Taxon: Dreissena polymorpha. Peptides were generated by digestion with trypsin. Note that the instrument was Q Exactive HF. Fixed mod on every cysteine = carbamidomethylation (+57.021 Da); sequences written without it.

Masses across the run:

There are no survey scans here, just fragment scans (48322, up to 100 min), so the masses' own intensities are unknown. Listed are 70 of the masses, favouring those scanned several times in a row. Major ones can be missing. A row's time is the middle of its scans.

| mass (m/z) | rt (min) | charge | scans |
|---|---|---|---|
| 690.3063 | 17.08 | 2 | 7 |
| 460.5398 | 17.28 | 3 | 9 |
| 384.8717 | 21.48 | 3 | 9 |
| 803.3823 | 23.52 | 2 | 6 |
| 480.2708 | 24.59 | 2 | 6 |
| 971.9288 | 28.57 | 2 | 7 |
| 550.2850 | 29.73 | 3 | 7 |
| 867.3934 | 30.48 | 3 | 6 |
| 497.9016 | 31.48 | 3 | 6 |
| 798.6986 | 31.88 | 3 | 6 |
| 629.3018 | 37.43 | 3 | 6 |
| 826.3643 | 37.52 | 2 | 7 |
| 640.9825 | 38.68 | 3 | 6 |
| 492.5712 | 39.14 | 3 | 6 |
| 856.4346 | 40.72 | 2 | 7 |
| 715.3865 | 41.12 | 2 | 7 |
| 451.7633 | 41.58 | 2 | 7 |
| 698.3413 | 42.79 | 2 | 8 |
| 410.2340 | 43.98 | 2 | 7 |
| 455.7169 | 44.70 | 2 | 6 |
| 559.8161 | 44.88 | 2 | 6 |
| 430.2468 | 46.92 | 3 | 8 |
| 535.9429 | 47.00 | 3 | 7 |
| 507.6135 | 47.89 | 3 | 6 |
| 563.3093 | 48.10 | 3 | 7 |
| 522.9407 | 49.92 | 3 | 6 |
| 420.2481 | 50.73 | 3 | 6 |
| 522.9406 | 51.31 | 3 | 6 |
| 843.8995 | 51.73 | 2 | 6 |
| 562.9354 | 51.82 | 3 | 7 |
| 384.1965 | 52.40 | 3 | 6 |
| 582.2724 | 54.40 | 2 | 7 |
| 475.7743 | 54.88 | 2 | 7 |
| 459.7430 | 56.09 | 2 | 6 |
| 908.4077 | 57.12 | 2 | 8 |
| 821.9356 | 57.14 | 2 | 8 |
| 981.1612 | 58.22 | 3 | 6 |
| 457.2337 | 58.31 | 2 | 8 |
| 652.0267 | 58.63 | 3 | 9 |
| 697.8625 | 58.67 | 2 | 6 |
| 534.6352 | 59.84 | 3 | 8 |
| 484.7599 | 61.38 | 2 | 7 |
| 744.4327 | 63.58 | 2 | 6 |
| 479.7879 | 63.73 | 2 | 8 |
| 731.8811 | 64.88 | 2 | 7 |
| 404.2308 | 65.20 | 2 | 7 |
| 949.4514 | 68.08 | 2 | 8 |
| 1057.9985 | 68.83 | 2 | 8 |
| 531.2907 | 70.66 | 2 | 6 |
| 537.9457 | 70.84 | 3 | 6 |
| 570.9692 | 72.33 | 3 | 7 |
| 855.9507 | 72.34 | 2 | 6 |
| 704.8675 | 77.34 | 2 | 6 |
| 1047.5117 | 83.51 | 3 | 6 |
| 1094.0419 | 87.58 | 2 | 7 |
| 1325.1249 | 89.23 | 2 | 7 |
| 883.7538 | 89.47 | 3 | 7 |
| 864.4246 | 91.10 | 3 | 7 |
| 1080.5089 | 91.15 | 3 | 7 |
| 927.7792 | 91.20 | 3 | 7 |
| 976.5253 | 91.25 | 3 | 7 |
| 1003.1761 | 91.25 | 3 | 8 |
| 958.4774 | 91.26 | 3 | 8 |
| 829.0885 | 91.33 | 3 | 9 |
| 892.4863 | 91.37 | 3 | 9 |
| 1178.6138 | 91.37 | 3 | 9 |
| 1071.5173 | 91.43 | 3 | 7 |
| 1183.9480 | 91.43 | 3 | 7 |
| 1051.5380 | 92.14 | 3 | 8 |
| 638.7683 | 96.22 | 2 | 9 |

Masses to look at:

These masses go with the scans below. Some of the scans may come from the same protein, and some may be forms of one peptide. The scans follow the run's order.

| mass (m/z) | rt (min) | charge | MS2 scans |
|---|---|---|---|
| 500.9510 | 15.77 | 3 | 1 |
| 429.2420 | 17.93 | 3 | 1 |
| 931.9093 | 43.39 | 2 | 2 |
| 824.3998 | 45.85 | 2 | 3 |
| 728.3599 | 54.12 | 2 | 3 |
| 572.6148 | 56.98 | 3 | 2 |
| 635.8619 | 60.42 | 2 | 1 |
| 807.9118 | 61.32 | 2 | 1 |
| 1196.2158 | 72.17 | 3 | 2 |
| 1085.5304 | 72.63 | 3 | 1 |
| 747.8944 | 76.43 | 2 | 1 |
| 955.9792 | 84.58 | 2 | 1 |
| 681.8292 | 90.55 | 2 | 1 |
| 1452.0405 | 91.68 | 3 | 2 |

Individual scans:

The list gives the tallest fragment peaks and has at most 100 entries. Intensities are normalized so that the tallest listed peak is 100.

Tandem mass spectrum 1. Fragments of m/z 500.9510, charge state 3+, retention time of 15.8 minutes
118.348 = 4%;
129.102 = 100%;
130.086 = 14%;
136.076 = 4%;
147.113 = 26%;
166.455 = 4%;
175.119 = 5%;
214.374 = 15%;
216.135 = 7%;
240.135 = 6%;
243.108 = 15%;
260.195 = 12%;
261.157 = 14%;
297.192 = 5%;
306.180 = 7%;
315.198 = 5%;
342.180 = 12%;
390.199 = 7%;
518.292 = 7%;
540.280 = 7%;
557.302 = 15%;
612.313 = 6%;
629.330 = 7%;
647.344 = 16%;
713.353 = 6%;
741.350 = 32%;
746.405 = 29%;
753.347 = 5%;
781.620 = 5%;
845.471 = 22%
Peak assignments:
y1-H2O	129.10
y1-NH3	130.09
y1	147.11
b2	216.14
int(NQ)	243.11
y2	261.16
b3-H2O	297.19
b3	315.20
y3	390.20
y4	518.29
b5-NH3	540.28
b5	557.30
y5-H2O	629.33
y5	647.34
y6	746.41
y7	845.47
Proposed peptide: SKVNQVVVEKENK
Posterior probability: 99%
Also possible: none found

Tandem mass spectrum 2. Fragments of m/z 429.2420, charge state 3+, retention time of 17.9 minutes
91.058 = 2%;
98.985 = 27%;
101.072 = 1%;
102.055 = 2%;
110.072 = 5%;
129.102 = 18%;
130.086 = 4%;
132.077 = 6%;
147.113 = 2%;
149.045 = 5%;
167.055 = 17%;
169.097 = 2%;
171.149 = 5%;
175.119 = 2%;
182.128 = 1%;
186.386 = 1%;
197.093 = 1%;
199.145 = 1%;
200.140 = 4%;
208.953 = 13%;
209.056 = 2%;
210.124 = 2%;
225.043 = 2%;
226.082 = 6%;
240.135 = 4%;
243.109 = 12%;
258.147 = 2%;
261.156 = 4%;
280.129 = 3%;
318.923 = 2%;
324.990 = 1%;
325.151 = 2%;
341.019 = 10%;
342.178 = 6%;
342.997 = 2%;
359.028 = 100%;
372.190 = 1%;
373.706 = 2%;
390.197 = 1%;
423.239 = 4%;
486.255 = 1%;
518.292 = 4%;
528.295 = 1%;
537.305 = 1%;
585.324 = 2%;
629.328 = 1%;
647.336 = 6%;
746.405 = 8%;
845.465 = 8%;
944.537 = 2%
Against scan 1, the neutral mass is about 215.13 Da lighter. Recurring here: scan 1's y1, y2, y3, y4, y5, y6 and y7. Shifted by that mass: scan 1's b5 to 342.18 (b3 here).
Peak assignments:
imm. Q	101.07
imm. E	102.06
y1-H2O	129.10
y1-NH3	130.09
y1	147.11
b2-NH3	197.09
y2	261.16
b3-NH3	325.15
b3	342.18
y3-H2O	372.19
y6++	373.71
y3	390.20
y7++	423.24
y4	518.29
y9-NH3++	528.30
y5-H2O	629.33
y5	647.34
y6	746.41
y7	845.47
y8	944.54
Proposed peptide: VNQVVVEKENK
Posterior probability: 99%
Also possible: none found

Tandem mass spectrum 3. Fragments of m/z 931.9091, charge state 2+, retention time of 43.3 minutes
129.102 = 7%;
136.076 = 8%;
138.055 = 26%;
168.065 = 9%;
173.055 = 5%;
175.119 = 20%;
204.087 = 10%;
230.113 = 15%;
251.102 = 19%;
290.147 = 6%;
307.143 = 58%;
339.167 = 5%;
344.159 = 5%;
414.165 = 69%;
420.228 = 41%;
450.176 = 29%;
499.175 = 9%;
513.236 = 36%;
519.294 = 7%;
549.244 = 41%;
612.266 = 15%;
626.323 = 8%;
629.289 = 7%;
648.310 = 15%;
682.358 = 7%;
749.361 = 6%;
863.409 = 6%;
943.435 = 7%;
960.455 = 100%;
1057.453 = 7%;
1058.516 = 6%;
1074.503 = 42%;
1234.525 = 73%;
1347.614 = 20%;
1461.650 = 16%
Peak assignments:
b2	173.06
y1	175.12
int(TQ)	230.11
y2	290.15
int(TQN)	344.16
y3	450.18
b5-NH3	499.18
y4	549.24
b6-NH3	612.27
b6	629.29
y5	648.31
y6	749.36
y7	863.41
y8-NH3	943.44
y8	960.46
y9	1074.50
y10	1234.53
y11	1347.61
y12	1461.65
Proposed peptide: GDTQNLCNPNTVVCDR
Posterior probability: 99%
Also possible: none found

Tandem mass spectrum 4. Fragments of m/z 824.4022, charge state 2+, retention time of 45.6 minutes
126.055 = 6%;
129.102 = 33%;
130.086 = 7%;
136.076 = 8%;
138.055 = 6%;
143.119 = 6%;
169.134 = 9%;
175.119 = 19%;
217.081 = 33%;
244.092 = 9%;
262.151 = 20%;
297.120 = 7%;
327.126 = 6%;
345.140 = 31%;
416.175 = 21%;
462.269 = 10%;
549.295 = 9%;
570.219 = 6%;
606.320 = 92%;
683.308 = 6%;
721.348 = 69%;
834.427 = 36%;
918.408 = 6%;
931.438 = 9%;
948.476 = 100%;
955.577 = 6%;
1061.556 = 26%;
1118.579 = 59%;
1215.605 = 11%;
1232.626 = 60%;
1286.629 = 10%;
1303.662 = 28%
Peak assignments:
y1	175.12
b2	217.08
int(DQ)	244.09
y2	262.15
b3-H2O	327.13
b3	345.14
b4	416.18
y4	462.27
y5	549.30
b6-NH3	570.22
y6	606.32
b7-NH3	683.31
y7	721.35
y8	834.43
y9-NH3	931.44
y9	948.48
y10	1061.56
y11	1118.58
y12-NH3	1215.61
y12	1232.63
y13-NH3	1286.63
y13	1303.66
Proposed peptide: TDQANGLNIDGSTVSR
Posterior probability: 99%
Also possible: none found

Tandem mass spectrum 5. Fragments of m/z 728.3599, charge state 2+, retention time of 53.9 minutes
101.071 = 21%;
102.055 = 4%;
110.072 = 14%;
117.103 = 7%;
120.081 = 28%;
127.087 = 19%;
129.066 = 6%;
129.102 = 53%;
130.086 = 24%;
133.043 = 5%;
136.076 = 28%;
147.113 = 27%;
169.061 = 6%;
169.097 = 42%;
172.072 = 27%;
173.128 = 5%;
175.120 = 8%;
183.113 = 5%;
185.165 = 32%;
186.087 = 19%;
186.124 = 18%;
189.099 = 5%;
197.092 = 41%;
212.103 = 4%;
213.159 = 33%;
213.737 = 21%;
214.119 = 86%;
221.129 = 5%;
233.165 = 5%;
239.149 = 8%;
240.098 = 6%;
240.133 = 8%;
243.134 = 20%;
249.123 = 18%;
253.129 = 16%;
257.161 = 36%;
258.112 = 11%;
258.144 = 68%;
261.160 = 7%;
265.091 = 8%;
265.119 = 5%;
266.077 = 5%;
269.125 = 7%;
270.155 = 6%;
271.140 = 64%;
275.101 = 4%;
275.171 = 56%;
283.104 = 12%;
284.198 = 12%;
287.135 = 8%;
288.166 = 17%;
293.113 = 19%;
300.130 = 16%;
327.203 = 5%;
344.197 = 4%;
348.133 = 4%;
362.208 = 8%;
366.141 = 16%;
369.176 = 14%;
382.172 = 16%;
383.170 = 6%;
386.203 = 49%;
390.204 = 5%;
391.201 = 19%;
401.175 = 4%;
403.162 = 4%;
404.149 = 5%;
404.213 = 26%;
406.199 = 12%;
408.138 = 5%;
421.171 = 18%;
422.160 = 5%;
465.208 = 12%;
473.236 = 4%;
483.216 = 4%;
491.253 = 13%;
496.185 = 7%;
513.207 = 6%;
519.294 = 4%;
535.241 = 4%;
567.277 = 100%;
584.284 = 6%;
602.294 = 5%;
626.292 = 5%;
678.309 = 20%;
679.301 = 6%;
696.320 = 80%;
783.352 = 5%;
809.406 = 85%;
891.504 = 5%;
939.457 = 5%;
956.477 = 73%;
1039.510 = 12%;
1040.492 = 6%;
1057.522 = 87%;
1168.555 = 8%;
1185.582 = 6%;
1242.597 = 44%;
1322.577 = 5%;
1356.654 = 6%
Peak assignments:
imm. Q	101.07
imm. E	102.06
imm. F	120.08
y1-H2O	129.10
y1-NH3	130.09
imm. Y	136.08
y1	147.11
int(NG)	172.07
int(GQ)	186.09
a2	186.12
b2-NH3	197.09
b2	214.12
int(TF-CO)	221.13
int(FL-CO)	233.17
int(LE)	243.13
int(TF)	249.12
b3-H2O	253.13
y2-H2O	257.16
y2-NH3	258.14
int(FL)	261.16
int(EY-CO)	265.12
int(GQT-H2O)	269.13
b3	271.14
int(EY-H2O)	275.10
y2	275.17
int(GQT)	287.14
int(EY)	293.11
int(NGQ)	300.13
int(TFL-H2O)	344.20
int(TFL)	362.21
b4-NH3	382.17
y3-H2O	386.20
int(FLE)	390.20
int(NGQT)	401.18
int(YEQ-H2O)	403.16
y3	404.21
int(LEY)	406.20
int(YEQ)	421.17
b5-NH3	483.22
int(TFLE)	491.25
int(LEYE)	535.24
y4	567.28
y9-H2O++	584.28
y5-H2O	678.31
y5-NH3	679.30
y5	696.32
y6	809.41
y7-NH3	939.46
y7	956.48
y8-H2O	1039.51
y8-NH3	1040.49
y8	1057.52
y9-NH3	1168.56
y9	1185.58
y10	1242.60
y11	1356.65
Proposed peptide: VNGQTFLEYEQK
Posterior probability: 99%
Also possible: none found

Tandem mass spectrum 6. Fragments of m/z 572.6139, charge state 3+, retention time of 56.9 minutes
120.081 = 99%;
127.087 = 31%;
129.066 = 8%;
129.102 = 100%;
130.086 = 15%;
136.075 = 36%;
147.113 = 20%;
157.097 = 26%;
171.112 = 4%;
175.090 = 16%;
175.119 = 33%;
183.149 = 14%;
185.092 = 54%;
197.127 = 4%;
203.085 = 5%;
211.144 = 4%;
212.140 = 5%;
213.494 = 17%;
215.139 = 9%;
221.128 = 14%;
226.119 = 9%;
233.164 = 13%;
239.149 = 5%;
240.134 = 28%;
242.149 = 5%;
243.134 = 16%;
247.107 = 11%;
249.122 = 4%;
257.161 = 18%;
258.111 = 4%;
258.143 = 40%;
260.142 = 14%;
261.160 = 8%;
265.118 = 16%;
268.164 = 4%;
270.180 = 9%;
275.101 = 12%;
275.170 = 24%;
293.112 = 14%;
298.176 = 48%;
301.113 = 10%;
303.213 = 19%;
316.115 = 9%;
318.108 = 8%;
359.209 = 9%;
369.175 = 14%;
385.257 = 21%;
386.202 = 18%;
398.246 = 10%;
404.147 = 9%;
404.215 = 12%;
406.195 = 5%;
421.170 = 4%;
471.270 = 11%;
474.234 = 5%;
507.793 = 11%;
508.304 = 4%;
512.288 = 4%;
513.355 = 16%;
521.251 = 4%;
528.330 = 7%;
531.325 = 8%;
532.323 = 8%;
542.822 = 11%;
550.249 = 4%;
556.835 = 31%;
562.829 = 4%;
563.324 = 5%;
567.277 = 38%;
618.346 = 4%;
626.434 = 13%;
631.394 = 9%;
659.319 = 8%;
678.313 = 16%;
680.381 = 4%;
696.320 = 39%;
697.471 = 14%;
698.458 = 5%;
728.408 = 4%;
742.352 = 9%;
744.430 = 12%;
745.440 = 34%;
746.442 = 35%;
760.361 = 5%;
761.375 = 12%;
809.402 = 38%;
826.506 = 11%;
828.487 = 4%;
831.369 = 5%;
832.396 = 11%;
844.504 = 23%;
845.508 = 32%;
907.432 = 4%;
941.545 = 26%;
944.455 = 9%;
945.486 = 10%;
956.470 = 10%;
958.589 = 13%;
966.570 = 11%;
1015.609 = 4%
Relative to scan 5, this peptide measures about 260.11 Da heavier. Recurring here: that scan's y1, y2, y3, y4, y5, y6 and y7. Shifted by that mass: that scan's b2 to 474.23 (b4 here).
Peak assignments:
imm. F	120.08
y1-H2O	129.10
y1-NH3	130.09
imm. Y	136.08
y1	147.11
y2-H2O	257.16
y2-NH3	258.14
b2	260.14
y2	275.17
int(N[+0.9840]GQ)	301.11
b3	359.21
y3-H2O	386.20
y3	404.22
int(LEY)	406.20
int(YEQ)	421.17
b4	474.23
y4-NH3	550.25
y4	567.28
b6	659.32
y5-H2O	678.31
y5	696.32
b7-H2O	742.35
b7	760.36
y6	809.40
b8	907.43
y7	956.47
Proposed peptide: MKVN[+0.9840]GQTFLEYEQK
Posterior probability: 98%
Also possible: none found

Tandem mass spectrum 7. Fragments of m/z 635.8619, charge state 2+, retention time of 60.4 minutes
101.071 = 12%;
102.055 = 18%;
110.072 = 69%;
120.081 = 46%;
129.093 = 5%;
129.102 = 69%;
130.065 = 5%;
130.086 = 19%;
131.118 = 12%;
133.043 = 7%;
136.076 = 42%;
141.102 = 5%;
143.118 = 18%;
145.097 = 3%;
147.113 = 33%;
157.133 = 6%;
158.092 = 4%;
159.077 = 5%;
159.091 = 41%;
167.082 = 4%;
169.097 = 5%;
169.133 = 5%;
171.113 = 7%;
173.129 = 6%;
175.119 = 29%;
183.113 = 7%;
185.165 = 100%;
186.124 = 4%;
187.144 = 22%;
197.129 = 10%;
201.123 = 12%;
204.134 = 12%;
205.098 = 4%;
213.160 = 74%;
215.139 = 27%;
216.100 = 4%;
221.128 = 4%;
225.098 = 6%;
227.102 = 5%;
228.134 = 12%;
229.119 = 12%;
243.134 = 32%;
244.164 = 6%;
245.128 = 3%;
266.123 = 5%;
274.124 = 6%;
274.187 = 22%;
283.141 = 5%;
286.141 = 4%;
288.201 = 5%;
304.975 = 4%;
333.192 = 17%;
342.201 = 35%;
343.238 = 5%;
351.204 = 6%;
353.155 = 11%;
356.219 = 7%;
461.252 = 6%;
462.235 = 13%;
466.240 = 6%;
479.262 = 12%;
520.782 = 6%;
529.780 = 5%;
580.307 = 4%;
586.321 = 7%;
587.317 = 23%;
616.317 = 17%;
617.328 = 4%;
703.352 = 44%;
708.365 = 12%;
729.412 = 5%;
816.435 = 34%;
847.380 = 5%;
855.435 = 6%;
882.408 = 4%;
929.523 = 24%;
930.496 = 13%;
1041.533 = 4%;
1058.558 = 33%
Peak assignments:
imm. Q	101.07
imm. E	102.06
imm. H	110.07
imm. F	120.08
y1-H2O	129.10
y1-NH3	130.09
y1	147.11
int(LS-CO)	173.13
int(LS-H2O)	183.11
a2	185.17
y2-H2O	186.12
int(LS)	201.12
y2	204.13
int(FG)	205.10
b2	213.16
int(LE-CO)	215.14
int(SH)	225.10
int(LE)	243.13
int(HQ)	266.12
y3-H2O	333.19
b3	342.20
y3	351.20
int(SHQ)	353.16
int(LEI)	356.22
y4-H2O	461.25
y4-NH3	462.24
int(LSHQ)	466.24
y4	479.26
y9-H2O++	520.78
y9++	529.78
y10++	586.32
y5	616.32
y6	703.35
y7	816.44
y8	929.52
y9-NH3	1041.53
y9	1058.56
Proposed peptide: VLEILSHQFGK
Posterior probability: 99%
Also possible: none found

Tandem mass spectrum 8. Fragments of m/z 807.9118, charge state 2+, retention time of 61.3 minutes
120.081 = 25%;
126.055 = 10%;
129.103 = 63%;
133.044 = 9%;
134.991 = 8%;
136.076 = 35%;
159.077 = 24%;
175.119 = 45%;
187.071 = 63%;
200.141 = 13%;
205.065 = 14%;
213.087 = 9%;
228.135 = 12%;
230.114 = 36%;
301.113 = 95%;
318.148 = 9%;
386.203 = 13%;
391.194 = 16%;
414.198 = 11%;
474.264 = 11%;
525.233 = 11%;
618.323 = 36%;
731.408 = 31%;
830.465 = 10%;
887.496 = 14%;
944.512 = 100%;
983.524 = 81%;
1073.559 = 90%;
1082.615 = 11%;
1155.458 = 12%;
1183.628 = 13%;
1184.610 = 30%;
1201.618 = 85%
Peak assignments:
a2	159.08
y1	175.12
b2	187.07
int(NI-CO)	200.14
int(NI)	228.14
b3	301.11
a4	386.20
y3	391.19
b4	414.20
b5-NH3	525.23
y5	618.32
y6	731.41
y7	830.47
y8	887.50
y9	944.51
y10	1073.56
y11	1201.62
Proposed peptide: DANIQEGGVINLSER
Posterior probability: 99%
Also possible: none found

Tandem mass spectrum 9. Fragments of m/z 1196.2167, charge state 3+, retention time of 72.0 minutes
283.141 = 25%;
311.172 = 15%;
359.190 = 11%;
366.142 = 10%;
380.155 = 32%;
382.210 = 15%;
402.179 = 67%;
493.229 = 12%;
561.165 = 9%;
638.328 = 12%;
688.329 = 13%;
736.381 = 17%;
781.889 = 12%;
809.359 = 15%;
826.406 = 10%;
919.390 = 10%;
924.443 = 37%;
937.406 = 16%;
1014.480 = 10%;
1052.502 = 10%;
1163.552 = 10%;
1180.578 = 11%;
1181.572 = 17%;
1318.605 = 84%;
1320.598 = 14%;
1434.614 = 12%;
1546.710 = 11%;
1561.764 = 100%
Peak assignments: no assignments
Proposed peptide: unidentified

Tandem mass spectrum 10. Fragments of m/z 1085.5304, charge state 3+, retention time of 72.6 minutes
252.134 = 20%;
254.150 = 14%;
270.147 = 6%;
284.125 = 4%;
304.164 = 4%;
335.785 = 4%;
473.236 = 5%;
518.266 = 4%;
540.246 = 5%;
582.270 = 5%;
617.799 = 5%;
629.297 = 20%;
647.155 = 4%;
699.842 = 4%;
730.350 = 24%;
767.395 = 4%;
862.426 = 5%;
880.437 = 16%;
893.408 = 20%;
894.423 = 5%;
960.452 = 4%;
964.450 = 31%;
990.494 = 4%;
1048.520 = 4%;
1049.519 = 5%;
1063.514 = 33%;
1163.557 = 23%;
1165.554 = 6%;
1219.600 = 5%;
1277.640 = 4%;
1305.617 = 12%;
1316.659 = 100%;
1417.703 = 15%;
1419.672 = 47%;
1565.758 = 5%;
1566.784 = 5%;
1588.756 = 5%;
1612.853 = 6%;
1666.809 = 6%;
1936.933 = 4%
Peak assignments: no assignments
Proposed peptide: unassigned

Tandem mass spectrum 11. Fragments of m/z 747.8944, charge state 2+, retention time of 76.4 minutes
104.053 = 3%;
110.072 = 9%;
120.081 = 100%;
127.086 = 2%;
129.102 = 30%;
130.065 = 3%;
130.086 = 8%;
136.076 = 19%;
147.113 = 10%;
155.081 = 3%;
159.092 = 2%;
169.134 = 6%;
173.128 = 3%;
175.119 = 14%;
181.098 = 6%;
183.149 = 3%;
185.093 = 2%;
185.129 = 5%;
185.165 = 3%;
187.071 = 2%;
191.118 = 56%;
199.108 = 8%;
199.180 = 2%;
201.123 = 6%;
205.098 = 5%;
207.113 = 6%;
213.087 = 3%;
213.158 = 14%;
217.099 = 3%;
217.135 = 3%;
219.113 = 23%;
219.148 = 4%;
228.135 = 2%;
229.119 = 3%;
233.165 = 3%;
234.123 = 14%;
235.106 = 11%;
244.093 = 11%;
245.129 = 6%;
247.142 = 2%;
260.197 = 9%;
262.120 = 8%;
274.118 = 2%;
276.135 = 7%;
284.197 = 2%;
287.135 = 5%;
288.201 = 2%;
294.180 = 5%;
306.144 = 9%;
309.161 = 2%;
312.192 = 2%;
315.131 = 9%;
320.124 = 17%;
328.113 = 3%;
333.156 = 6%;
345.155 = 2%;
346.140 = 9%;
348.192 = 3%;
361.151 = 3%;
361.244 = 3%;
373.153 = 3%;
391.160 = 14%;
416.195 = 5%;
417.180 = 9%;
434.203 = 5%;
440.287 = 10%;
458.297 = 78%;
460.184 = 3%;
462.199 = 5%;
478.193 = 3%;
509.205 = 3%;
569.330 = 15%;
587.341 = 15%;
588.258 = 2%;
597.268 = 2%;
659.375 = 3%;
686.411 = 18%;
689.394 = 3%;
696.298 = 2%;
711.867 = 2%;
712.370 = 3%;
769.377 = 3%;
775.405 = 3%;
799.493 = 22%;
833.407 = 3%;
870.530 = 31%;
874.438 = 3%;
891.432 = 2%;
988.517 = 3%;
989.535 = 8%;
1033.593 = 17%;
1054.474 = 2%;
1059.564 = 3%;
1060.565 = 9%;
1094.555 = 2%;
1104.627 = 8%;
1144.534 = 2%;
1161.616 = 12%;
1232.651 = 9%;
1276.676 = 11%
Peak assignments:
imm. F	120.08
y1-H2O	129.10
y1-NH3	130.09
imm. Y	136.08
y1	147.11
int(PT-H2O)	181.10
int(AL)	185.13
int(LV-CO)	185.17
int(DA)	187.07
a2	191.12
int(PT)	199.11
int(VE-CO)	201.12
int(FG)	205.10
int(AY-CO)	207.11
int(LV)	213.16
b2	219.11
int(VE)	229.12
int(AY)	235.11
int(GDA)	244.09
y2	260.20
b3	276.14
int(ALV)	284.20
int(PTL-H2O)	294.18
int(AYA)	306.14
int(PTL)	312.19
int(FGD)	320.12
int(YAL)	348.19
y3	361.24
b4-H2O	373.15
b4	391.16
y4-H2O	440.29
y4	458.30
b5	462.20
y5-H2O	569.33
y5	587.34
y6	686.41
b7	696.30
y13++	712.37
y7	799.49
y8	870.53
y9	1033.59
y10	1104.63
y12	1276.68
Proposed peptide: AFGDAYALVEPTLK
Posterior probability: 99%
Also possible: none found
Probably mixed in: NFATATIDEELLR [z=2] - y1 175.12, b2 262.12, y2 288.20, b3 333.16, b4 434.20, y5 659.38, y9 1059.56

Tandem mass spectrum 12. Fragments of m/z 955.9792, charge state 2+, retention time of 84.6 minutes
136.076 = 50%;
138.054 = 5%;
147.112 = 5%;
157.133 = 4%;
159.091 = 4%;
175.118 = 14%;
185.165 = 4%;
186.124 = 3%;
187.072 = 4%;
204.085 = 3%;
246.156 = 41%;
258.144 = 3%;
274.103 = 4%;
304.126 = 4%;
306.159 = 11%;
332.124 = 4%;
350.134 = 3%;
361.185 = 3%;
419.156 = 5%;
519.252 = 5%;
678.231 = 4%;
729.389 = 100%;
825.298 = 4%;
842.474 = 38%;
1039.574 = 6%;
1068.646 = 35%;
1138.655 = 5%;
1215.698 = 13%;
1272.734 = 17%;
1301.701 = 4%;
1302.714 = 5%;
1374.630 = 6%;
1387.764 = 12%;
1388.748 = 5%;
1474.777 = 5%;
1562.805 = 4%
Peak assignments:
y1	175.12
int(AD)	187.07
y2	246.16
int(SAD)	274.10
b3-H2O	332.12
b3	350.13
y3	361.19
b4-H2O	419.16
y5	519.25
b7-H2O	678.23
y7	729.39
b8-H2O	825.30
y8	842.47
y10	1068.65
y11	1215.70
y12	1272.73
y13	1387.76
y14	1474.78
Proposed peptide: DFSSSDGFLLLPISADAR
Posterior probability: 99%
Also possible: none found

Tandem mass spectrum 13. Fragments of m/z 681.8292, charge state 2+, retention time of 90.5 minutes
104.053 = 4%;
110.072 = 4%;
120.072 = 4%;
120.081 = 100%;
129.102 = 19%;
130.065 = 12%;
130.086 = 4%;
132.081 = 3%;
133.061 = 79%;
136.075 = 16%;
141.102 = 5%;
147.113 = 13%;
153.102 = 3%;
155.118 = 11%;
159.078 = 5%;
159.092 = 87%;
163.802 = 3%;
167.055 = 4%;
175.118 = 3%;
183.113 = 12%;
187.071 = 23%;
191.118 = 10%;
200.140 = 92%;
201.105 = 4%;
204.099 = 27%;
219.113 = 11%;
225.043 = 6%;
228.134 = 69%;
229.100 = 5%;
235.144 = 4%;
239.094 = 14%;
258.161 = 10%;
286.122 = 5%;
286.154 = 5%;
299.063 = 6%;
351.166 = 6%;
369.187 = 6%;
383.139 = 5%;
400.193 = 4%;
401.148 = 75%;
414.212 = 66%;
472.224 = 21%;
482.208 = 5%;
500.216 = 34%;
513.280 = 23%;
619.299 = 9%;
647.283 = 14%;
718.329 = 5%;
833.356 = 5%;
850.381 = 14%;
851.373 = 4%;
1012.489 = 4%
Peak assignments:
imm. M	104.05
imm. F	120.08
y1	133.06
imm. W	159.09
y2-NH3	187.07
int(FA-CO)	191.12
a2	200.14
int(PM-CO)	201.11
y2	204.10
int(FA)	219.11
b2	228.13
int(PM)	229.10
int(WV-CO)	258.16
int(PMG)	286.12
int(WV)	286.15
y3	351.17
int(PMGD)	401.15
b3	414.21
int(PMGDV)	500.22
b4	513.28
int(PMGDVF)	647.28
y8-NH3	833.36
y8	850.38
b9	1012.49
Proposed peptide: NIWVPMGDVFAN
Posterior probability: 99%
Also possible: none found

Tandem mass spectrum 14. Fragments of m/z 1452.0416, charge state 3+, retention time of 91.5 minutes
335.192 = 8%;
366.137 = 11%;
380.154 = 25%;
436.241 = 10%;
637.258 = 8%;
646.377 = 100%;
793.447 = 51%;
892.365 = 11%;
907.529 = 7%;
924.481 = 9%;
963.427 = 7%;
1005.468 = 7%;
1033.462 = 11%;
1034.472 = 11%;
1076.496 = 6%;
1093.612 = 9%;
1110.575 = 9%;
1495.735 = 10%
Peak assignments: no assignments
Proposed peptide: none found

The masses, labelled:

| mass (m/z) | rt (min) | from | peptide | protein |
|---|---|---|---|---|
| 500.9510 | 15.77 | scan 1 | SKVNQVVVEKENK | Sushi domain-containing protein (A0A9D4HI63) |
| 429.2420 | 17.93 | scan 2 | VNQVVVEKENK | Sushi domain-containing protein (A0A9D4HI63) |
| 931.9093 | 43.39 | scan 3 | GDTQNLCNPNTVVCDR | Uncharacterized protein (A0A9D4F8B1) |
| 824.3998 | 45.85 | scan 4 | TDQANGLNIDGSTVSR | Sushi domain-containing protein (A0A9D4HI63) |
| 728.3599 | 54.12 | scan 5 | VNGQTFLEYEQK | Galectin (A0A9D4KST6) |
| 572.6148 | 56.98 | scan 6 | MKVN[+0.9840]GQTFLEYEQK | Galectin (A0A9D4KST6) |
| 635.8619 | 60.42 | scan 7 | VLEILSHQFGK | Nicotinamide phosphoribosyltransferase (A0A9D4H6T9) |
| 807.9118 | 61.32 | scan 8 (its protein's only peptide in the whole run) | DANIQEGGVINLSER | Uncharacterized protein (A0A9D4RT42) (rests on one peptide) |
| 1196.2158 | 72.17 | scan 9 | unlabelled | - |
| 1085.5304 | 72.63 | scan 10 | unlabelled | - |
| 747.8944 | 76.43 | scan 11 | AFGDAYALVEPTLK | a variant or close relative of Uncharacterized protein (A0A9D4REV8) |
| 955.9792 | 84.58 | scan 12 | DFSSSDGFLLLPISADAR | Sushi domain-containing protein (A0A9D4HI63) |
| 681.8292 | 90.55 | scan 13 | NIWVPMGDVFAN | Aldehyde dehydrogenase domain-containing protein (A0A9D4HNS4) |
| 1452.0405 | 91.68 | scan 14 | unlabelled | - |

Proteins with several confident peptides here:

- Scans 1, 2, 4 and 12: 4 peptides of Sushi domain-containing protein (DPMN_061126, A0A9D4HI63). These scans cover residues 121-133, 485-502 and 728-743 of its 758 residues.
- Scans 5 and 6: 2 peptides of Galectin (DPMN_087444, A0A9D4KST6). These scans cover residues 110-123 of its 146 residues.